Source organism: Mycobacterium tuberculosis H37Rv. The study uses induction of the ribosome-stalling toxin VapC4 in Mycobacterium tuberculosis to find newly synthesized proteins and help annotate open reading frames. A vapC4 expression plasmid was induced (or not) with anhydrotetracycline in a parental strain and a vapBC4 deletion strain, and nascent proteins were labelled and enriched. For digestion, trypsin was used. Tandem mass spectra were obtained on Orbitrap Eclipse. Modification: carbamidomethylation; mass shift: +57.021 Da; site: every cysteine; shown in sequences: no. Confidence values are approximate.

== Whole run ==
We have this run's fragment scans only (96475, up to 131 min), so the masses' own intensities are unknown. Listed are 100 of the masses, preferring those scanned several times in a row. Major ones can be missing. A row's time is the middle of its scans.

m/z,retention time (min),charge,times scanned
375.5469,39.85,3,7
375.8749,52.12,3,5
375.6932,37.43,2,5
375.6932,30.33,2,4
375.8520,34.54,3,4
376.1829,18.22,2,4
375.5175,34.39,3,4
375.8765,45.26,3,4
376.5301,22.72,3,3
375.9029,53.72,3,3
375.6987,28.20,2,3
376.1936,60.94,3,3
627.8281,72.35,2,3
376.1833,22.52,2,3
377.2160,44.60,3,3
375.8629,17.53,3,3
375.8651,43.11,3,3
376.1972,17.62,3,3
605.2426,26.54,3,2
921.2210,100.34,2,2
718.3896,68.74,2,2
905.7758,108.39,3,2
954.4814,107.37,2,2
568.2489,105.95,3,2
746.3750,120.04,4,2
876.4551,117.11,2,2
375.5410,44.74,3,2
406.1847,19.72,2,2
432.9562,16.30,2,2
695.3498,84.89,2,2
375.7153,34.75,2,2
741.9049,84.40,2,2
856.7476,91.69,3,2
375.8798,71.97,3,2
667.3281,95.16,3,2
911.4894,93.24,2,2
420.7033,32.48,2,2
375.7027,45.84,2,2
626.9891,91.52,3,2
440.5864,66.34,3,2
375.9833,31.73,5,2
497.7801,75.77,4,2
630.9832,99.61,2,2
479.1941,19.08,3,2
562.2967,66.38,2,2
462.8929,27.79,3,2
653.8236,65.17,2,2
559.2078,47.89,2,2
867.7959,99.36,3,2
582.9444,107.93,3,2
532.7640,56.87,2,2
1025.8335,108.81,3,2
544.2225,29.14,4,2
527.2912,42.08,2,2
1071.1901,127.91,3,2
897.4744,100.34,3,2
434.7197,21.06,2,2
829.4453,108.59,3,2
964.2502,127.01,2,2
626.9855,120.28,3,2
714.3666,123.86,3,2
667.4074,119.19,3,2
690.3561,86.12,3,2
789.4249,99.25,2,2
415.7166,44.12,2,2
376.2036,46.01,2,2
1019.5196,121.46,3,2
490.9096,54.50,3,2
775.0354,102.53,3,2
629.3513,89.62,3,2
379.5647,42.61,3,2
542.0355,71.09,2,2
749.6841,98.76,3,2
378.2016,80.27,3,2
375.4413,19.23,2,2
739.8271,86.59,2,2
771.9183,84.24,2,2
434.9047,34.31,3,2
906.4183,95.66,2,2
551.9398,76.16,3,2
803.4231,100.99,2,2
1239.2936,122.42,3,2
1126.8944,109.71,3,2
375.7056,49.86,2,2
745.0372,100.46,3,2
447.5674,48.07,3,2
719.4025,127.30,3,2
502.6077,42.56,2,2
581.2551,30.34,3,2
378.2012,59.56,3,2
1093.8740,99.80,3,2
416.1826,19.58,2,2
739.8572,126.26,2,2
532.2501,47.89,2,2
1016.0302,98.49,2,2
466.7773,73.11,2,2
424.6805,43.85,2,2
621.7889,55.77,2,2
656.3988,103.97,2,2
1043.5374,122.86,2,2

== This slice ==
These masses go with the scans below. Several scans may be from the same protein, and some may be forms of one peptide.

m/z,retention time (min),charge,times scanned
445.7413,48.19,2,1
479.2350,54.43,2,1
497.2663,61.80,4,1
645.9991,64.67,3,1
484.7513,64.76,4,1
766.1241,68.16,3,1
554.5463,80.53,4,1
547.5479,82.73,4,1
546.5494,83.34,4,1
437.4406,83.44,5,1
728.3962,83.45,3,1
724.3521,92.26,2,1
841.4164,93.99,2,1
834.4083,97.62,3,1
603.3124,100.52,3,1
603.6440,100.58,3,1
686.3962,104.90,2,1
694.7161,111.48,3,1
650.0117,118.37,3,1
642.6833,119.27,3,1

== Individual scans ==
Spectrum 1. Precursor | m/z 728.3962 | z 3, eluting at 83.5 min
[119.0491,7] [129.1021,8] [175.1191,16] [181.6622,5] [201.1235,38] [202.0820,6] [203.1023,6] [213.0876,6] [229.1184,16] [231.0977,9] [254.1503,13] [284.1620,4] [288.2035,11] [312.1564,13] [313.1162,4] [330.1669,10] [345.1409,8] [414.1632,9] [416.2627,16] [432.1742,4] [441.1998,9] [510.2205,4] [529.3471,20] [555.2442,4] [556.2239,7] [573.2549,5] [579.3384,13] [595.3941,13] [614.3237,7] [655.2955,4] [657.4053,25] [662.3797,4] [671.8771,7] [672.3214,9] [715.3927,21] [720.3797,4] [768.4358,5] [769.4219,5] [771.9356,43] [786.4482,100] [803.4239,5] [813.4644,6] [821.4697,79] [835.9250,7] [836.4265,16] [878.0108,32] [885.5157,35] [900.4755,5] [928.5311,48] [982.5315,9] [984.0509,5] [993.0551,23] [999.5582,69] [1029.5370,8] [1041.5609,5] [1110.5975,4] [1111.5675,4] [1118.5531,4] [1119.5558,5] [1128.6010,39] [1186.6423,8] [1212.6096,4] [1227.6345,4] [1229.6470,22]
Annotated peaks: 175.1191 -> y1+, 201.1235 -> b2+, 254.1503 -> b3-H2O+, 579.3384 -> y5+, 803.4239 -> y7+, 835.9250 -> y14++, 1118.5531 -> y9+, 1119.5558 -> y9+ iso1
Candidates, best first:
1. VTALKPNELVEWSHPLGHR (confidence 0.90)
Source protein: Uncharacterized protein Rv0088 (Rv0088, P9WM73)
Likely co-fragmented peptide: DLTENVEQLQIR, 2+, precursor 729.38. Ions: 229.1184 -> b2+, 288.2035 -> y2+, 330.1669 -> b3+, 416.2627 -> y3+, 529.3471 -> y4+, 573.2549 -> b5+, 657.4053 -> y5+, 672.3214 -> b6+, 786.4482 -> y6+, 885.5157 -> y7+, 999.5582 -> y8+, 1128.6010 -> y9+, 1229.6470 -> y10+

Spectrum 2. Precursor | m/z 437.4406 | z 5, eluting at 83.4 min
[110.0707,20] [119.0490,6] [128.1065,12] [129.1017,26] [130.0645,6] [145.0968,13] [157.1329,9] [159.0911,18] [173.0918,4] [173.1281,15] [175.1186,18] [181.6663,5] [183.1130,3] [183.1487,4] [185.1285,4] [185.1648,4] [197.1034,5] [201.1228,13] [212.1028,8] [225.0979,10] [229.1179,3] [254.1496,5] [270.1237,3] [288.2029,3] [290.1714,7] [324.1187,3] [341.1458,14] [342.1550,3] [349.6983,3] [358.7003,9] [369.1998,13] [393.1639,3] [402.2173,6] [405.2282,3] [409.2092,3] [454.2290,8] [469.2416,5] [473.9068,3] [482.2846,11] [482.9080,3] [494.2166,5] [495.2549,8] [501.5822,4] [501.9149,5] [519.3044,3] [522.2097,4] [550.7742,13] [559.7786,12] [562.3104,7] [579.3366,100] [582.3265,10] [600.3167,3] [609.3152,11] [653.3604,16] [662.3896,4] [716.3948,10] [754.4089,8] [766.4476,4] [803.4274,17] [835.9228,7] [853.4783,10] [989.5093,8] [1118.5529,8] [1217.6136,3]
The same neutral mass as scan 1, in a different charge state and at about the same time. Recurring here: that scan's b2+, y1+, y5+, y7+, y9+ and y14++.
Annotated peaks: 110.0707 -> immonium H, 145.0968 -> int(TA-CO), 157.1329 -> int(AL-CO), 159.0911 -> immonium W, 173.0918 -> int(TA), 173.1281 -> a2+, 175.1186 -> y1+, 183.1130 -> b2-H2O+, 185.1285 -> int(AL), 197.1034 -> int(SH-CO), 201.1228 -> b2+, 212.1028 -> int(PN), 225.0979 -> int(SH), 229.1179 -> int(VE), 254.1496 -> b3-H2O+, 290.1714 -> y5++, 341.1458 -> int(PNE), 358.7003 -> y6++, 369.1998 -> y3+, 402.2173 -> y7++, 454.2290 -> int(PNEL), 469.2416 -> int(KPNE), 482.2846 -> y4+, 495.2549 -> y8++, 550.7742 -> y9-H2O++, 559.7786 -> y9++, 562.3104 -> y5-NH3+, 579.3366 -> y5+, 600.3167 -> y15+++, 609.3152 -> y10++, 716.3948 -> y6+, 803.4274 -> y7+, 835.9228 -> y14++, 853.4783 -> b8+, 989.5093 -> y8+, 1118.5529 -> y9+, 1217.6136 -> y10+
Candidates, best first:
1. VTALKPNELVEWSHPLGHR (confidence 0.99)
Source protein: Uncharacterized protein Rv0088 (Rv0088, P9WM73)

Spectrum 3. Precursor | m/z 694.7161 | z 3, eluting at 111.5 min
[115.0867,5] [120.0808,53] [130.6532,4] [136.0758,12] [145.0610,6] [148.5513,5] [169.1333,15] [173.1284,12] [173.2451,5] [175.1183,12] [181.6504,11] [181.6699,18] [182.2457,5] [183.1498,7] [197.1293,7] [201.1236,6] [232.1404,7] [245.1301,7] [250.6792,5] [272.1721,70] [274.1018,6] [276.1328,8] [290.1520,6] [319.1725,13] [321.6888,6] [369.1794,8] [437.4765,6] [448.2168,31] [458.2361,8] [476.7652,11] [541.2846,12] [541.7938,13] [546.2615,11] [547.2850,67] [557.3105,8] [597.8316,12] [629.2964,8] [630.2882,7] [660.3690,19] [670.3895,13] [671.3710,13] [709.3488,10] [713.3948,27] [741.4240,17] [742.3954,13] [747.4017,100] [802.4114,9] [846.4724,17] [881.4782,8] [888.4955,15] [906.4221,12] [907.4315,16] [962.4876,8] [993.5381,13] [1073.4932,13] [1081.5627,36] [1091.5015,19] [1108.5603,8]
Annotated peaks: 120.0808 -> immonium F, 175.1183 -> y1+, 272.1721 -> y2+, 369.1794 -> int(PAAE), 458.2361 -> y4+, 476.7652 -> b10++, 541.2846 -> b11++, 557.3105 -> y5+, 597.8316 -> b12++, 670.3895 -> y6+, 671.3710 -> b13++, 713.3948 -> b7+, 741.4240 -> y7+, 747.4017 -> y15-H2O++, 881.4782 -> b9+, 888.4955 -> y8+, 1081.5627 -> b11+
Candidates, best first:
1. RSVEVAAPAAELFAIVADPR (confidence 0.99)
Source protein: Uncharacterized protein Rv0088 (Rv0088, P9WM73) (or a close relative)

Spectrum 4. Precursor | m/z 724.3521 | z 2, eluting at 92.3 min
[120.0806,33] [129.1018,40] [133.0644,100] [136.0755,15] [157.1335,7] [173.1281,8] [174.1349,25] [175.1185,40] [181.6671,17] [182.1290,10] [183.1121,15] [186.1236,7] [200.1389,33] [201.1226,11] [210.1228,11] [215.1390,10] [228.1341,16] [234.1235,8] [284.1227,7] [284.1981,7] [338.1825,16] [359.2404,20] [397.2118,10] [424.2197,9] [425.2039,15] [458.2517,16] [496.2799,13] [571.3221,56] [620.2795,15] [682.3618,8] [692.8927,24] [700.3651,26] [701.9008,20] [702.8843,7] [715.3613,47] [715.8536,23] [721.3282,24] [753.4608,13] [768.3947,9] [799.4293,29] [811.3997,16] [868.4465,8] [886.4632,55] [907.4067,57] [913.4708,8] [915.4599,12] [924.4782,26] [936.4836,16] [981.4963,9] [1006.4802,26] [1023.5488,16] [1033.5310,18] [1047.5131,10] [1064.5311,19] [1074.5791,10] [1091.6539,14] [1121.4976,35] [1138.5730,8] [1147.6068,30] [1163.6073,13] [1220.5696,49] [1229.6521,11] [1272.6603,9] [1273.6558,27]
Annotated peaks: 175.1185 -> y1+, 200.1389 -> a2+, 210.1228 -> b2-H2O+, 228.1341 -> b2+, 424.2197 -> b4-H2O+, 425.2039 -> b4-NH3+, 620.2795 -> y5+, 721.3282 -> y6+, 811.3997 -> b7-NH3+, 907.4067 -> y7+, 1006.4802 -> y8+, 1121.4976 -> y9+, 1220.5696 -> y10+
Candidates, best first:
1. QVVDVWTGWSDR (confidence 0.99)
Source protein: Probable lipase LipD (lipD, P95290)

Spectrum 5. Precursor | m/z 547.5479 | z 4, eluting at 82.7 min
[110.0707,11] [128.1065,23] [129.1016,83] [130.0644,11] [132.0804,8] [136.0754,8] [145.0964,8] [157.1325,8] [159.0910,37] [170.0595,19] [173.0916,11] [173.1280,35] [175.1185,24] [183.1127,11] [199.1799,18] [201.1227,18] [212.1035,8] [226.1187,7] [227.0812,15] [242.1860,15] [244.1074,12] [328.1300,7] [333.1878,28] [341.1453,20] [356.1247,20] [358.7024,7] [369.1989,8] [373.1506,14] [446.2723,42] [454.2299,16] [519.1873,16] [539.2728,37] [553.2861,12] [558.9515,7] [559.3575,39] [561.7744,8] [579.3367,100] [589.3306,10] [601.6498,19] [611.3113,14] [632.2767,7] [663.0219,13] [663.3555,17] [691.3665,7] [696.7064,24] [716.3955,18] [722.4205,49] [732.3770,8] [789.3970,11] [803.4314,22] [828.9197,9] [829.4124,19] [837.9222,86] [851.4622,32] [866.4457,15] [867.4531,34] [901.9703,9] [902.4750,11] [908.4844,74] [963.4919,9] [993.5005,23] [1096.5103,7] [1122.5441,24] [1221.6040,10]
Relative to scan 1, the neutral mass is about 4.00 Da heavier. Recurring here: that scan's b2+, y1+, y5+ and y7+. Moved by the same mass, divided by the ion's charge: scan 1's y9+ to 1122.5441, y14++ to 837.9222.
Annotated peaks: 110.0707 -> immonium H, 145.0964 -> int(TA-CO), 159.0910 -> immonium W, 173.0916 -> int(TA), 173.1280 -> a2+, 175.1185 -> y1+, 183.1127 -> b2-H2O+, 201.1227 -> b2+, 212.1035 -> int(PN), 242.1860 -> int(LK), 341.1453 -> int(PNE), 358.7024 -> y6++, 369.1989 -> y3+, 454.2299 -> int(PNEL), 558.9515 -> y14+++, 561.7744 -> y9++, 579.3367 -> y5+, 589.3306 -> b11-NH3++, 601.6498 -> y15+++, 611.3113 -> y10++, 663.0219 -> y17+++, 663.3555 -> y17+++ iso1, 696.7064 -> y18+++, 716.3955 -> y6+, 732.3770 -> y12++, 789.3970 -> y13++, 803.4314 -> y7+, 828.9197 -> y14-H2O++, 829.4124 -> y14-NH3++, 837.9222 -> y14++, 901.9703 -> y15++, 902.4750 -> y15++ iso1, 993.5005 -> y8+, 1122.5441 -> y9+, 1221.6040 -> y10+
Candidates, best first:
1. VTALKPNELVEW[Trp->Kynurenin]SHPLGHR (confidence 0.90)
Source protein: Uncharacterized protein Rv0088 (Rv0088, P9WM73)

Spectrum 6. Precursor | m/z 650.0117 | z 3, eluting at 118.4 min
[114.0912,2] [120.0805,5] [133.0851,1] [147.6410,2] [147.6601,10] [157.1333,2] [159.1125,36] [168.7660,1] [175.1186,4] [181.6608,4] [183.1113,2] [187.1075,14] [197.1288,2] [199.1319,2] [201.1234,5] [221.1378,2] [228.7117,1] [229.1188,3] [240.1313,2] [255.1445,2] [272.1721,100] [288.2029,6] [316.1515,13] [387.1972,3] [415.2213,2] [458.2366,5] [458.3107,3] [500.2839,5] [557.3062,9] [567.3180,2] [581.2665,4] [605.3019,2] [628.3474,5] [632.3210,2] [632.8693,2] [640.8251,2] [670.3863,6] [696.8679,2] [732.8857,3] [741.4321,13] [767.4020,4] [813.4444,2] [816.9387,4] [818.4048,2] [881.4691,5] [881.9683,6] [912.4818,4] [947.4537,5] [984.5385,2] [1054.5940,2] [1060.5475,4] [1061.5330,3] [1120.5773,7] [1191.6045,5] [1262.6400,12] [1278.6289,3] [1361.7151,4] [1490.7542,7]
Against scan 3, this peptide measures about 134.11 Da lighter. Shared peaks include that scan's y1+, y2+, y4+, y5+, y6+ and y7+. Shifted by that mass: that scan's b11+ to 947.4537 (b10+ here).
Annotated peaks: 120.0805 -> immonium F, 159.1125 -> a2+, 175.1186 -> y1+, 187.1075 -> b2+, 201.1234 -> int(VE-CO), 229.1188 -> int(VE), 255.1445 -> y2-NH3+, 272.1721 -> y2+, 316.1515 -> b3+, 387.1972 -> y3+, 415.2213 -> b4+, 458.2366 -> y4+, 557.3062 -> y5+, 670.3863 -> y6+, 741.4321 -> y7+, 767.4020 -> y15++, 816.9387 -> y16++, 881.4691 -> y17++, 881.9683 -> y17++ iso1, 947.4537 -> b10+, 984.5385 -> y9-NH3+, 1060.5475 -> b11+, 1278.6289 -> b13+
Candidates, best first:
1. SVEVAAPAAELFAIVADPR with a sodium ion in place of a proton (+21.982 Da) (unlocalised) (confidence 0.90)
Source protein: Uncharacterized protein Rv0088 (Rv0088, P9WM73) (or a close relative)

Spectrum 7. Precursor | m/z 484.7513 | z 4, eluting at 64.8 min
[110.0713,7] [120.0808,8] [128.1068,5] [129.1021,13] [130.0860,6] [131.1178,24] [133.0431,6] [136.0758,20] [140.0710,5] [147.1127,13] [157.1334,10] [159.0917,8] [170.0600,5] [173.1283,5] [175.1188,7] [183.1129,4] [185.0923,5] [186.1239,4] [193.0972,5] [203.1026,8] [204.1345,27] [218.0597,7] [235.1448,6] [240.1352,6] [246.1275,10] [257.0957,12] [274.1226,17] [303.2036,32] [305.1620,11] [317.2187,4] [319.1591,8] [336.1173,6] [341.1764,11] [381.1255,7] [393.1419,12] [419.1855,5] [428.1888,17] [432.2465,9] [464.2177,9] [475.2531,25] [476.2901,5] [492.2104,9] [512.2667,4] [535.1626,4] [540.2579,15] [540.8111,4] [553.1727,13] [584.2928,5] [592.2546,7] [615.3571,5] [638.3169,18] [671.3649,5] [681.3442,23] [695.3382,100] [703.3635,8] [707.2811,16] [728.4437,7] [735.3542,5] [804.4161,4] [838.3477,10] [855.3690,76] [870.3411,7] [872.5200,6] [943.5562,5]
Annotated peaks: 110.0713 -> immonium H, 120.0808 -> immonium F, 129.1021 -> y1-H2O+, 130.0860 -> y1-NH3+, 136.0758 -> immonium Y, 147.1127 -> y1+, 173.1283 -> a2+, 183.1129 -> b2-H2O+, 317.2187 -> y3+, 432.2465 -> y4+, 540.8111 -> y11++, 872.5200 -> y9+, 943.5562 -> y10+
Candidates, best first:
1. VTETFDYHAAGAIKN[Deamidated]GLK (confidence 0.90)
Source protein: Uncharacterized protein Rv0088 (Rv0088, P9WM73) (or a close relative)

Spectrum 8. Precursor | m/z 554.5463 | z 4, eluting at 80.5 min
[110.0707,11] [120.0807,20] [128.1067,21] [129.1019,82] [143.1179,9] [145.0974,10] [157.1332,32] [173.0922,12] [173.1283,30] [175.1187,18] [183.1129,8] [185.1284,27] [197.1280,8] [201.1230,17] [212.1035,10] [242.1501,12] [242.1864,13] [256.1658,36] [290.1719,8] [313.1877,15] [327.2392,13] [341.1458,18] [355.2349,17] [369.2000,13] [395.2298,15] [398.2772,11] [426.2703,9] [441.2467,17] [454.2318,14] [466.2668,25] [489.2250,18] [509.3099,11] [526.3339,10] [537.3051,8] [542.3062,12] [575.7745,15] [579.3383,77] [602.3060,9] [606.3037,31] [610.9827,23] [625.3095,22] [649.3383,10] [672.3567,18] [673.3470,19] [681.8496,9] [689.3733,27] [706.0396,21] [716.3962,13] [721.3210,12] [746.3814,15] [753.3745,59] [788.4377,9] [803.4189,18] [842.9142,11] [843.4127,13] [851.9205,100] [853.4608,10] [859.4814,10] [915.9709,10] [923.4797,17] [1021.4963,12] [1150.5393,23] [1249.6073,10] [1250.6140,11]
Against scan 1, this peptide measures about 31.99 Da heavier. Recurring here: scan 1's b2+, y1+, y5+ and y7+. Shifted by that mass, divided by the ion's charge: scan 1's y9+ to 1150.5393, y14++ to 851.9205.
Annotated peaks: 110.0707 -> immonium H, 145.0974 -> int(TA-CO), 157.1332 -> int(AL-CO), 173.0922 -> int(TA), 173.1283 -> a2+, 175.1187 -> y1+, 183.1129 -> b2-H2O+, 185.1284 -> int(AL), 201.1230 -> b2+, 212.1035 -> int(PN), 242.1864 -> int(LK), 290.1719 -> y5++, 341.1458 -> int(PNE), 369.2000 -> y3+, 454.2318 -> int(PNEL), 575.7745 -> y9++, 579.3383 -> y5+, 610.9827 -> y15+++, 625.3095 -> y10++, 672.3567 -> y17+++, 681.8496 -> y11++, 706.0396 -> y18+++, 716.3962 -> y6+, 746.3814 -> y12++, 803.4189 -> y7+, 842.9142 -> y14-H2O++, 843.4127 -> y14-NH3++, 851.9205 -> y14++, 915.9709 -> y15++, 1021.4963 -> y8+, 1150.5393 -> y9+, 1249.6073 -> y10+, 1250.6140 -> y10+ iso1
Candidates, best first:
1. VTALKPNELVEW[Dioxidation]SHPLGHR (confidence 0.90)
Source protein: Uncharacterized protein Rv0088 (Rv0088, P9WM73)

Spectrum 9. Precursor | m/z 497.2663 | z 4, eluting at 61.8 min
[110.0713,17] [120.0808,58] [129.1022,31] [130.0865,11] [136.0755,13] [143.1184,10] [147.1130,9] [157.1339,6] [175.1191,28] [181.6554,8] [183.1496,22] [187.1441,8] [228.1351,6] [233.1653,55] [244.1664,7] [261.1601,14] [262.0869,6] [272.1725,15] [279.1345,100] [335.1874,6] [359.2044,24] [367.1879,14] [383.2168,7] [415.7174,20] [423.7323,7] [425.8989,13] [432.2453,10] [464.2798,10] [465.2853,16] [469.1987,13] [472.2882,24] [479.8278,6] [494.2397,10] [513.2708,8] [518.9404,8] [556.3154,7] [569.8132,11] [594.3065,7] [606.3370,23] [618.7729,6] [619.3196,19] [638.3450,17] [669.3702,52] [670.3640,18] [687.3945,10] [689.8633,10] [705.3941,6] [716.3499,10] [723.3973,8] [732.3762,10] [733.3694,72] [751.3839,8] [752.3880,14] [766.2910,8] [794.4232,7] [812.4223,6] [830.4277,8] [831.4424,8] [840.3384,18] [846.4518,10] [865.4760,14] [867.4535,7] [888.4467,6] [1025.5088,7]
Annotated peaks: 110.0713 -> immonium H, 129.1022 -> y1-H2O+, 130.0865 -> y1-NH3+, 147.1130 -> y1+, 183.1496 -> a2+, 425.8989 -> y12+++, 432.2453 -> y4+, 513.2708 -> y10++, 518.9404 -> b15+++, 569.8132 -> y11++, 638.3450 -> y12++, 723.3973 -> y14++, 812.4223 -> y8+, 831.4424 -> y16++
Candidates, best first:
1. PLNTDGIHLGRPPADSPTK (confidence 0.95)
Source protein: Probable lipase LipD (lipD, P95290)

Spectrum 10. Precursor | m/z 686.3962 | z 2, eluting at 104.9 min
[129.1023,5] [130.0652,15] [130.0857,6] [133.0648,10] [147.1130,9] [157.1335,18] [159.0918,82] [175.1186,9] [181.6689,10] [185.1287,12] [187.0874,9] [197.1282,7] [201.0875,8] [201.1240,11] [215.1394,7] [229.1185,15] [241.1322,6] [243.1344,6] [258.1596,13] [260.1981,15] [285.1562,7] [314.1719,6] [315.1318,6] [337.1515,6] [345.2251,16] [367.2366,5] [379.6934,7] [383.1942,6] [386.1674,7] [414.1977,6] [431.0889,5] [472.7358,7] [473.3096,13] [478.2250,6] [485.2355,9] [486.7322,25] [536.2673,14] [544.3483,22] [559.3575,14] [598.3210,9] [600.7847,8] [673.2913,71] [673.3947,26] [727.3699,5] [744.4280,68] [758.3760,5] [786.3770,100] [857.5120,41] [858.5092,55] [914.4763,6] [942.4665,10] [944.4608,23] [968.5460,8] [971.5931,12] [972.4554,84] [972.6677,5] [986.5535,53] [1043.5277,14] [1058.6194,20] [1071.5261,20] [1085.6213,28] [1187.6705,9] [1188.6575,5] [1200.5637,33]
Annotated peaks: 157.1335 -> a2+, 175.1186 -> y1+, 185.1287 -> b2+, 258.1596 -> y2-H2O+, 314.1719 -> b3+, 383.1942 -> b4-H2O+, 559.3575 -> y5+, 858.5092 -> y8+, 971.5931 -> y9+, 1058.6194 -> y10+, 1187.6705 -> y11+
Candidates, best first:
1. ALESLLADALVTR (confidence 0.90)
Source protein: Adenine DNA glycosylase (mutY, P9WQ09)
Likely co-fragmented peptide: TREGNDLWVELAEANVLK, 3+, precursor 686.36. Ions: 147.1130 -> y1+, 260.1981 -> y2+, 473.3096 -> y4+, 544.3483 -> y5+, 673.2913 -> b6+, 744.4280 -> y7+, 786.3770 -> b7+, 857.5120 -> y8+, 972.4554 -> b8+, 986.5535 -> y9+, 1071.5261 -> b9+, 1085.6213 -> y10+, 1200.5637 -> b10+

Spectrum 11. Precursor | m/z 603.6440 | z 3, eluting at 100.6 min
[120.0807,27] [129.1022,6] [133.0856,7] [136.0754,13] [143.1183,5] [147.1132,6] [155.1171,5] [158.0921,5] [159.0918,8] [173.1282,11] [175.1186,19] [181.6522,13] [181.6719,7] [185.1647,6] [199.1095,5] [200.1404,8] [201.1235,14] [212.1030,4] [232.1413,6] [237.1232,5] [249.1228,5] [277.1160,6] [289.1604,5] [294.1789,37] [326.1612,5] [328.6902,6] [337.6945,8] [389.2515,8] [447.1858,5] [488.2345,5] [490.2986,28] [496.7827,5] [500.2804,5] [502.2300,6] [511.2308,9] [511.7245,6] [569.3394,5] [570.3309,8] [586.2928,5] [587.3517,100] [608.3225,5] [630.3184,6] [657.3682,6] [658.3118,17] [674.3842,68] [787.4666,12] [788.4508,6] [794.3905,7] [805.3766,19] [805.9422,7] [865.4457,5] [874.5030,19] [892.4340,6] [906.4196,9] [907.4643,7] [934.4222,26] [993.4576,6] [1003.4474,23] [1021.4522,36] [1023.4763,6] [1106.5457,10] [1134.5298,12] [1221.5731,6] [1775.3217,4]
Annotated peaks: 120.0807 -> immonium F, 158.0921 -> y1-NH3+, 159.0918 -> immonium W, 173.1282 -> int(SL-CO), 175.1186 -> y1+, 199.1095 -> int(PT), 201.1235 -> int(SL), 249.1228 -> int(EF-CO), 277.1160 -> int(EF), 294.1789 -> y5++, 326.1612 -> b2-NH3+, 328.6902 -> y6-H2O++, 337.6945 -> y6++, 389.2515 -> y3+, 490.2986 -> y4+, 502.2300 -> b7-H2O++, 511.2308 -> b7++, 569.3394 -> y5-H2O+, 570.3309 -> y5-NH3+, 587.3517 -> y5+, 630.3184 -> a4+, 658.3118 -> b4+, 674.3842 -> y6+, 787.4666 -> y7+, 805.3766 -> b5+, 874.5030 -> y8+, 934.4222 -> b6+, 993.4576 -> a7+, 1003.4474 -> b7-H2O+, 1021.4522 -> b7+, 1106.5457 -> a8+, 1134.5298 -> b8+, 1221.5731 -> b9+
Candidates, best first:
1. WRWEFESLSPTLTR picked at isotope +1 (confidence 0.99)
Source protein: Uncharacterized protein Rv0088 (Rv0088, P9WM73) (or a close relative)

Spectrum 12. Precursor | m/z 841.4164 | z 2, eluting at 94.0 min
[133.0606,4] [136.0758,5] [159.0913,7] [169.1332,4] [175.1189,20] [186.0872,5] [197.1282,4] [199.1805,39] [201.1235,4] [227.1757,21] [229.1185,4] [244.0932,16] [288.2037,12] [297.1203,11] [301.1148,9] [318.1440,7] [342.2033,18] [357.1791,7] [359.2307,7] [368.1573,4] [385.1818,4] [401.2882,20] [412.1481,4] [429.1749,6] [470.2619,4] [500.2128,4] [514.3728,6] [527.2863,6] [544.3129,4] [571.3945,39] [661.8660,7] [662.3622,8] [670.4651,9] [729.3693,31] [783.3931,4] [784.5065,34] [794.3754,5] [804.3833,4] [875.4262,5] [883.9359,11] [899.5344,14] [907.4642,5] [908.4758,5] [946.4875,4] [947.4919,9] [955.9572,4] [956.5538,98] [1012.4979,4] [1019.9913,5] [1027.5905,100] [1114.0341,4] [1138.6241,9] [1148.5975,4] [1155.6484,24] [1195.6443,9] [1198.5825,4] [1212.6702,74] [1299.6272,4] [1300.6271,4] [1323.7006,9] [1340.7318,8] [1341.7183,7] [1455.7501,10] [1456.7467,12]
Annotated peaks: 159.0913 -> immonium W, 169.1332 -> a2+, 197.1282 -> b2+, 783.3931 -> y7+, 1012.4979 -> y10+, 1198.5825 -> y12+, 1299.6272 -> y13+, 1300.6271 -> y13+ iso1
Candidates, best first:
1. VPWTADTGAMVFSATK (confidence 0.90)
Source protein: Probable lipase LipD (lipD, P95290)
Likely co-fragmented peptide: LLDQGQAGDNVGLLLR, 2+, precursor 841.47. Ions: 175.1189 -> y1+, 227.1757 -> b2+, 288.2037 -> y2+, 342.2033 -> b3+, 401.2882 -> y3+, 470.2619 -> b4+, 514.3728 -> y4+, 571.3945 -> y5+, 784.5065 -> y7+, 899.5344 -> y8+, 956.5538 -> y9+, 1027.5905 -> y10+, 1155.6484 -> y11+, 1212.6702 -> y12+, 1340.7318 -> y13+, 1455.7501 -> y14+

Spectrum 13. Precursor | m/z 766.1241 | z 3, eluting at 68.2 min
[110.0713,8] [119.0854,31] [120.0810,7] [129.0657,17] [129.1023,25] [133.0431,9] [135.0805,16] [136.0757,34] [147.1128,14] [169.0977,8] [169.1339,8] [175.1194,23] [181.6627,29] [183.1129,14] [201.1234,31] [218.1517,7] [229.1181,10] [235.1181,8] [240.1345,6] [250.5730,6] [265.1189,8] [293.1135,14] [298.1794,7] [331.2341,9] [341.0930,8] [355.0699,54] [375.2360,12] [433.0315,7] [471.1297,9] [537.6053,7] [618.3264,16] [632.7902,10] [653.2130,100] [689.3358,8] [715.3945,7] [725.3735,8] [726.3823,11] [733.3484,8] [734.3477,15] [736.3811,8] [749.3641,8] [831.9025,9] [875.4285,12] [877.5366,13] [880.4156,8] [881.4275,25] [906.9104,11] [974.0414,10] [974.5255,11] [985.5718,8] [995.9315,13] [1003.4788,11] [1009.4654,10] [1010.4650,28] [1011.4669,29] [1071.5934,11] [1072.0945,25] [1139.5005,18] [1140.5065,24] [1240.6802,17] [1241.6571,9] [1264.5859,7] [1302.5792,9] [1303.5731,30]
Annotated peaks: nothing assigned
Candidates, best first: unidentified

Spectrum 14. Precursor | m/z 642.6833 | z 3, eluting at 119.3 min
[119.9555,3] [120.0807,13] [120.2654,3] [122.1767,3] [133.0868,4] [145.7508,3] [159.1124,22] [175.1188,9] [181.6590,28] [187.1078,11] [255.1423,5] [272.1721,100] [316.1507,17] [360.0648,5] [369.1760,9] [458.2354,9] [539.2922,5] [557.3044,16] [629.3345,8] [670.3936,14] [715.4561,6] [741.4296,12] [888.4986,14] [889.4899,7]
Relative to scan 6, this peptide measures about 21.99 Da lighter. Recurring here: that scan's b2+, b3+, y1+, y2+, y4+, y5+, y6+ and y7+.
Annotated peaks: 120.0807 -> immonium F, 159.1124 -> a2+, 175.1188 -> y1+, 187.1078 -> b2+, 255.1423 -> y2-NH3+, 272.1721 -> y2+, 316.1507 -> b3+, 369.1760 -> int(PAAE), 458.2354 -> y4+, 557.3044 -> y5+, 629.3345 -> int(PAAELF), 670.3936 -> y6+, 741.4296 -> y7+, 888.4986 -> y8+
Candidates, best first:
1. SVEVAAPAAELFAIVADPR (confidence 0.99)
Source protein: Uncharacterized protein Rv0088 (Rv0088, P9WM73) (or a close relative)

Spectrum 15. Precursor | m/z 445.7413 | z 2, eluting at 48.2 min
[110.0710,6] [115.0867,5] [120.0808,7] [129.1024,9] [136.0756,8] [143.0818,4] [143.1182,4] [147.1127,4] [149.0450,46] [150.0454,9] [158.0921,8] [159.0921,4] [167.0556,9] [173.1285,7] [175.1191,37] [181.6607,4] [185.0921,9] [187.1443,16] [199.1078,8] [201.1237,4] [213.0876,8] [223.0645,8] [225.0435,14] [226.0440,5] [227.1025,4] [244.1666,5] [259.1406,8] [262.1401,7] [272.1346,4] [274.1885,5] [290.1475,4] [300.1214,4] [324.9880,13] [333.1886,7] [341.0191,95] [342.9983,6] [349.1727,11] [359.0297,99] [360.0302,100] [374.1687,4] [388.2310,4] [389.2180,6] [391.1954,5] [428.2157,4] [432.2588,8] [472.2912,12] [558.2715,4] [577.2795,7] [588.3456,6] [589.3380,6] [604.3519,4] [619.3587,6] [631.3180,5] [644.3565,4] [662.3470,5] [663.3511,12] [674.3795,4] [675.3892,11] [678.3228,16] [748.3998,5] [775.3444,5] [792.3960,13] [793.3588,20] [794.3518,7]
Annotated peaks: 115.0867 -> a2+, 120.0808 -> immonium F, 143.0818 -> b2+, 158.0921 -> y1-NH3+, 175.1191 -> y1+, 259.1406 -> y2-NH3+, 472.2912 -> y4+, 619.3587 -> y5+, 748.3998 -> y6+
Candidates, best first:
1. AAEFPVTR (confidence 0.90)
Source protein: Adenine DNA glycosylase (mutY, P9WQ09)

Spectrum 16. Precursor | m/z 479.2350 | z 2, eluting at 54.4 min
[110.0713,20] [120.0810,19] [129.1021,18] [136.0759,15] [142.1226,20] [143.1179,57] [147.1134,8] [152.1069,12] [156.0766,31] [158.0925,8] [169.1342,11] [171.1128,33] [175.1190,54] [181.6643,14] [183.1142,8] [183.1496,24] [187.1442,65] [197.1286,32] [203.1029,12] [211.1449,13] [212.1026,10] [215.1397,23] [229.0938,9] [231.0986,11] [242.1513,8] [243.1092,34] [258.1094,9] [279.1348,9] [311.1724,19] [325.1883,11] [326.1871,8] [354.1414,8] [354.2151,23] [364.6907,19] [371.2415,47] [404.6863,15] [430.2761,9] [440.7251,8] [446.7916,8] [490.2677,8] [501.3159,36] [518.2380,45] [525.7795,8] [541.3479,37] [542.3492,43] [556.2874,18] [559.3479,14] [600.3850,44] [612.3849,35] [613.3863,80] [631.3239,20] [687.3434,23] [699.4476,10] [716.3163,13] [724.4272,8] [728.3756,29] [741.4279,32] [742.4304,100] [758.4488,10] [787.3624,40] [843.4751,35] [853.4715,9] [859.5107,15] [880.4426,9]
Annotated peaks: 120.0810 -> immonium F, 136.0759 -> immonium Y, 143.1179 -> a2+, 158.0925 -> y1-NH3+, 171.1128 -> b2+, 175.1190 -> y1+, 242.1513 -> b3+, 556.2874 -> y4+, 716.3163 -> y5+, 787.3624 -> y6+
Candidates, best first:
1. AVACFAYR (confidence 0.99)
Source protein: Adenine DNA glycosylase (mutY, P9WQ09)
Likely co-fragmented peptide: EGAVVALAAR, 2+, precursor 478.78. Ions: 258.1094 -> b3+, 430.2761 -> y4+, 501.3159 -> y5+, 600.3850 -> y6+, 699.4476 -> y7+

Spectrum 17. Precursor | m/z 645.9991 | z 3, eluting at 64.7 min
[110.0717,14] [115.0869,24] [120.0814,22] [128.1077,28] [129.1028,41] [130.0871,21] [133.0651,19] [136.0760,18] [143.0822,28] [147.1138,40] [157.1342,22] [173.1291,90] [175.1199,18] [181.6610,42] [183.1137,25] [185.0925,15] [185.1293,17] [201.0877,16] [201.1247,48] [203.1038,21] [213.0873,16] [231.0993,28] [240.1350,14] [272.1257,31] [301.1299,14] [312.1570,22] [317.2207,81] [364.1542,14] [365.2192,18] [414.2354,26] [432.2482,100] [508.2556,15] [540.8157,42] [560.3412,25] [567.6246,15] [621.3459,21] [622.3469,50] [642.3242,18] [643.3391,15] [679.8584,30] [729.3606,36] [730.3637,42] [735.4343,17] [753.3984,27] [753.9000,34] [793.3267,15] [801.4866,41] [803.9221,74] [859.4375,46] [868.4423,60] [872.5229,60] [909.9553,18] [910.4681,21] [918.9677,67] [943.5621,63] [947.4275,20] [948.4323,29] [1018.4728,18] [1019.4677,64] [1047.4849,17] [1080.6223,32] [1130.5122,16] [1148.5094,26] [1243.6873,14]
The same neutral mass as scan 7, at another charge and at about the same time. The peaks in common include that scan's y1+, y3+, y4+, y9+, y10+ and y11++.
Annotated peaks: 110.0717 -> immonium H, 115.0869 -> int(AA-CO), 120.0814 -> immonium F, 129.1028 -> y1-H2O+, 130.0871 -> y1-NH3+, 136.0760 -> immonium Y, 143.0822 -> int(AA), 147.1138 -> y1+, 157.1342 -> int(AI-CO), 173.1291 -> a2+, 183.1137 -> b2-H2O+, 185.1293 -> int(AI), 201.1247 -> b2+, 203.1038 -> int(TE-CO), 213.0873 -> int(TE-H2O), 231.0993 -> int(TE), 301.1299 -> int(YH), 312.1570 -> b3-H2O+, 317.2207 -> y3+, 364.1542 -> int(TFD), 414.2354 -> y4-H2O+, 432.2482 -> y4+, 540.8157 -> y11++, 560.3412 -> y5+, 622.3469 -> y12++, 679.8584 -> y13++, 753.3984 -> y14++, 753.9000 -> y14++ iso1, 801.4866 -> y8+, 803.9221 -> y15++, 859.4375 -> y16-H2O++, 868.4423 -> y16++, 872.5229 -> y9+, 909.9553 -> y17-H2O++, 918.9677 -> y17++, 943.5621 -> y10+, 1080.6223 -> y11+, 1243.6873 -> y12+
Candidates, best first:
1. VTETFDYHAAGAIKN[Deamidated]GLK (confidence 0.99)
Source protein: Uncharacterized protein Rv0088 (Rv0088, P9WM73) (or a close relative)

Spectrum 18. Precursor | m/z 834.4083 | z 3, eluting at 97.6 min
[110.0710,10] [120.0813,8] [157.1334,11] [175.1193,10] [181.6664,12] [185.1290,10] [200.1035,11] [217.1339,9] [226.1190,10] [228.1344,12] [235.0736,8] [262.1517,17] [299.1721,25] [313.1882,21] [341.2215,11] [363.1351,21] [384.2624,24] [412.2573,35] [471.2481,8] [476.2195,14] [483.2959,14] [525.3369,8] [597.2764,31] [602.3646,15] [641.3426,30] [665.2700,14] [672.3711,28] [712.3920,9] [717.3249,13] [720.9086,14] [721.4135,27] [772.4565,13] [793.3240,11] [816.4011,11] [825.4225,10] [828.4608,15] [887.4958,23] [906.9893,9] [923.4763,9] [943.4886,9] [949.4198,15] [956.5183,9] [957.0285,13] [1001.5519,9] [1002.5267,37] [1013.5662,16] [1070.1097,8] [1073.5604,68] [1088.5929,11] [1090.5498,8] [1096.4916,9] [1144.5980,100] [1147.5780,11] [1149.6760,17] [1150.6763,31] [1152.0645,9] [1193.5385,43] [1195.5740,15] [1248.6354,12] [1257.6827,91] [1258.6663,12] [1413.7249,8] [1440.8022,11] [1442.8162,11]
Annotated peaks: 120.0813 -> immonium F, 175.1193 -> y1+, 200.1035 -> b2+, 262.1517 -> y2+, 597.2764 -> y11++, 665.2700 -> y6+, 793.3240 -> y7+, 949.4198 -> y9+, 1096.4916 -> y10+, 1193.5385 -> y11+
Candidates, best first:
1. AQPPSLLTTDNGLPFGVQGACDSR (confidence 0.90)
Source protein: Probable lipase LipD (lipD, P95290)
Likely co-fragmented peptide: AHGIYVPGQMTVTGFDGVPEALSR, 3+, precursor 834.75. Ions: 641.3426 -> b6+, 672.3711 -> y6+, 828.4608 -> y8+, 923.4763 -> b9+, 943.4886 -> y9+, 1090.5498 -> y10+, 1147.5780 -> y11+

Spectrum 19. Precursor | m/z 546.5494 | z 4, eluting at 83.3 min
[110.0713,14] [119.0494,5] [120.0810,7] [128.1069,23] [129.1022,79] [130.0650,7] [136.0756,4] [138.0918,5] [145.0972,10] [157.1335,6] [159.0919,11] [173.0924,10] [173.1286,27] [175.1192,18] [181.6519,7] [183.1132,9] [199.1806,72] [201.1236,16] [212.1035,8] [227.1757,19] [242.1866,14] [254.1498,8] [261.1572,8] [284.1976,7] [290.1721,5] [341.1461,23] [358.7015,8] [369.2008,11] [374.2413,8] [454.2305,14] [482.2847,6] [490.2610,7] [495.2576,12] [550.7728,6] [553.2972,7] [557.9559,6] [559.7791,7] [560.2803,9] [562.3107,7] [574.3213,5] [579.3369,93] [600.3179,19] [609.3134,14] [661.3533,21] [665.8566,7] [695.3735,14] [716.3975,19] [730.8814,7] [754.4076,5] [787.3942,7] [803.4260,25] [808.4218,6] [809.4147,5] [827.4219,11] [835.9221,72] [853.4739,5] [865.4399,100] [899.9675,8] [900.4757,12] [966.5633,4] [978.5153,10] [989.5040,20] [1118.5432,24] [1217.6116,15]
The same neutral mass as scan 1, at another charge and at about the same time. Shared peaks include that scan's b2+, y1+, y5+, y7+, y9+ and y14++.
Annotated peaks: 110.0713 -> immonium H, 145.0972 -> int(TA-CO), 159.0919 -> immonium W, 173.0924 -> int(TA), 173.1286 -> a2+, 175.1192 -> y1+, 183.1132 -> b2-H2O+, 201.1236 -> b2+, 212.1035 -> int(PN), 242.1866 -> int(LK), 254.1498 -> b3-H2O+, 290.1721 -> y5++, 341.1461 -> int(PNE), 358.7015 -> y6++, 369.2008 -> y3+, 454.2305 -> int(PNEL), 482.2847 -> y4+, 495.2576 -> y8++, 550.7728 -> y9-H2O++, 553.2972 -> int(PNELV), 559.7791 -> y9++, 560.2803 -> y9++ iso1, 562.3107 -> y5-NH3+, 579.3369 -> y5+, 600.3179 -> y15+++, 609.3134 -> y10++, 665.8566 -> y11++, 695.3735 -> y18+++, 716.3975 -> y6+, 787.3942 -> y13++, 803.4260 -> y7+, 835.9221 -> y14++, 853.4739 -> b8+, 899.9675 -> y15++, 900.4757 -> y15++ iso1, 966.5633 -> b9+, 989.5040 -> y8+, 1118.5432 -> y9+, 1217.6116 -> y10+
Candidates, best first:
1. VTALKPNELVEWSHPLGHR (confidence 0.99)
Source protein: Uncharacterized protein Rv0088 (Rv0088, P9WM73)

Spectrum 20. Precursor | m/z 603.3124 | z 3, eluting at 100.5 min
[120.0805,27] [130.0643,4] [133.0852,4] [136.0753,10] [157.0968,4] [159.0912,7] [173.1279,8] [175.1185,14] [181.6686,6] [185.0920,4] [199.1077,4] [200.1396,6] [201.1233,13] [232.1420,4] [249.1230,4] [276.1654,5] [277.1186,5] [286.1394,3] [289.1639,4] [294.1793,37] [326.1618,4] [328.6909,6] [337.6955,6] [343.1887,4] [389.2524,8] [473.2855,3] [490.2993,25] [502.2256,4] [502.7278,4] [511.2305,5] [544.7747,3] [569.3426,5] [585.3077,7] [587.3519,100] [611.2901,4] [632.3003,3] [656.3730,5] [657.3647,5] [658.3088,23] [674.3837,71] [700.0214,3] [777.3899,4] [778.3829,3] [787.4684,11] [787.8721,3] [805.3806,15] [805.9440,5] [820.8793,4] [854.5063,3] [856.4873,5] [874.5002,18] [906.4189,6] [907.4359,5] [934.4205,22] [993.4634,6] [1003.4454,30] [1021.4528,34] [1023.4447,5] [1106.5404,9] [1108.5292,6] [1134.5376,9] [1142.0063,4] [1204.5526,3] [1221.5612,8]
Annotated peaks: 120.0805 -> immonium F, 157.0968 -> int(SP-CO), 159.0912 -> immonium W, 173.1279 -> int(SL-CO), 175.1185 -> y1+, 185.0920 -> int(SP), 199.1077 -> int(PT), 201.1233 -> int(SL), 249.1230 -> int(EF-CO), 276.1654 -> y2+, 277.1186 -> int(EF), 286.1394 -> int(SPT), 294.1793 -> y5++, 326.1618 -> b2-NH3+, 328.6909 -> y6-H2O++, 337.6955 -> y6++, 343.1887 -> b2+, 389.2524 -> y3+, 490.2993 -> y4+, 502.2256 -> b7-H2O++, 502.7278 -> b7-H2O++ iso1, 511.2305 -> b7++, 569.3426 -> y5-H2O+, 587.3519 -> y5+, 611.2901 -> b9++, 656.3730 -> y6-H2O+, 658.3088 -> b4+, 674.3837 -> y6+, 787.4684 -> y7+, 805.3806 -> b5+, 856.4873 -> y8-H2O+, 874.5002 -> y8+, 934.4205 -> b6+, 993.4634 -> a7+, 1003.4454 -> b7-H2O+, 1021.4528 -> b7+, 1106.5404 -> a8+, 1134.5376 -> b8+, 1204.5526 -> b9-NH3+, 1221.5612 -> b9+
Candidates, best first:
1. WRWEFESLSPTLTR (confidence 0.99)
Source protein: Uncharacterized protein Rv0088 (Rv0088, P9WM73) (or a close relative)

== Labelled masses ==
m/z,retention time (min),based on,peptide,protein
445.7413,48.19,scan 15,AAEFPVTR,mutY
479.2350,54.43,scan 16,AVACFAYR,mutY
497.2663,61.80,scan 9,PLNTDGIHLGRPPADSPTK,lipD
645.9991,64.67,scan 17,VTETFDYHAAGAIKN[Deamidated]GLK,Rv0088 (or a close relative)
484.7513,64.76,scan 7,VTETFDYHAAGAIKN[Deamidated]GLK,Rv0088 (or a close relative)
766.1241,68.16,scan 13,unassigned,-
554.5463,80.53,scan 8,VTALKPNELVEW[Dioxidation]SHPLGHR,Rv0088
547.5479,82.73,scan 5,VTALKPNELVEW[Trp->Kynurenin]SHPLGHR,Rv0088
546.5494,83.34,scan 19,VTALKPNELVEWSHPLGHR,Rv0088
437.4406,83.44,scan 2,VTALKPNELVEWSHPLGHR,Rv0088
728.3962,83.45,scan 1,VTALKPNELVEWSHPLGHR,Rv0088
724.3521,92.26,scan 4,QVVDVWTGWSDR,lipD
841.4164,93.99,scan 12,VPWTADTGAMVFSATK,lipD
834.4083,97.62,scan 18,AQPPSLLTTDNGLPFGVQGACDSR,lipD
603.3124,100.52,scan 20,WRWEFESLSPTLTR,Rv0088 (or a close relative)
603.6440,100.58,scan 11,WRWEFESLSPTLTR picked at isotope +1,Rv0088 (or a close relative)
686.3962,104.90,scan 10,ALESLLADALVTR,mutY
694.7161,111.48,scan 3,RSVEVAAPAAELFAIVADPR,Rv0088 (or a close relative)
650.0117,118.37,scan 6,"SVEVAAPAAELFAIVADPR and a sodium ion in place of a proton (+21.982 Da), position not fixed by the fragments",Rv0088 (or a close relative)
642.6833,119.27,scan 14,SVEVAAPAAELFAIVADPR,Rv0088 (or a close relative)

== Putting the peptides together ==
- Scans 1, 2, 3, 5, 6, 7, 8, 11, 14, 17, 19 and 20: 5 peptides of Uncharacterized protein Rv0088 (Rv0088, P9WM73). These scans cover residues 80-99 and 143-193 of its 224 residues. 4 of the peptides could also come from a close relative.
- Scans 4, 9, 12 and 18: 4 peptides of Probable lipase LipD (lipD, P95290). These scans cover residues 22-45, 75-86, 90-105 and 221-239 of its 446 residues.
- Scans 10, 15 and 16: 3 peptides of Adenine DNA glycosylase (mutY, P9WQ09). These scans cover residues 135-142, 255-262 and 279-291 of its 304 residues.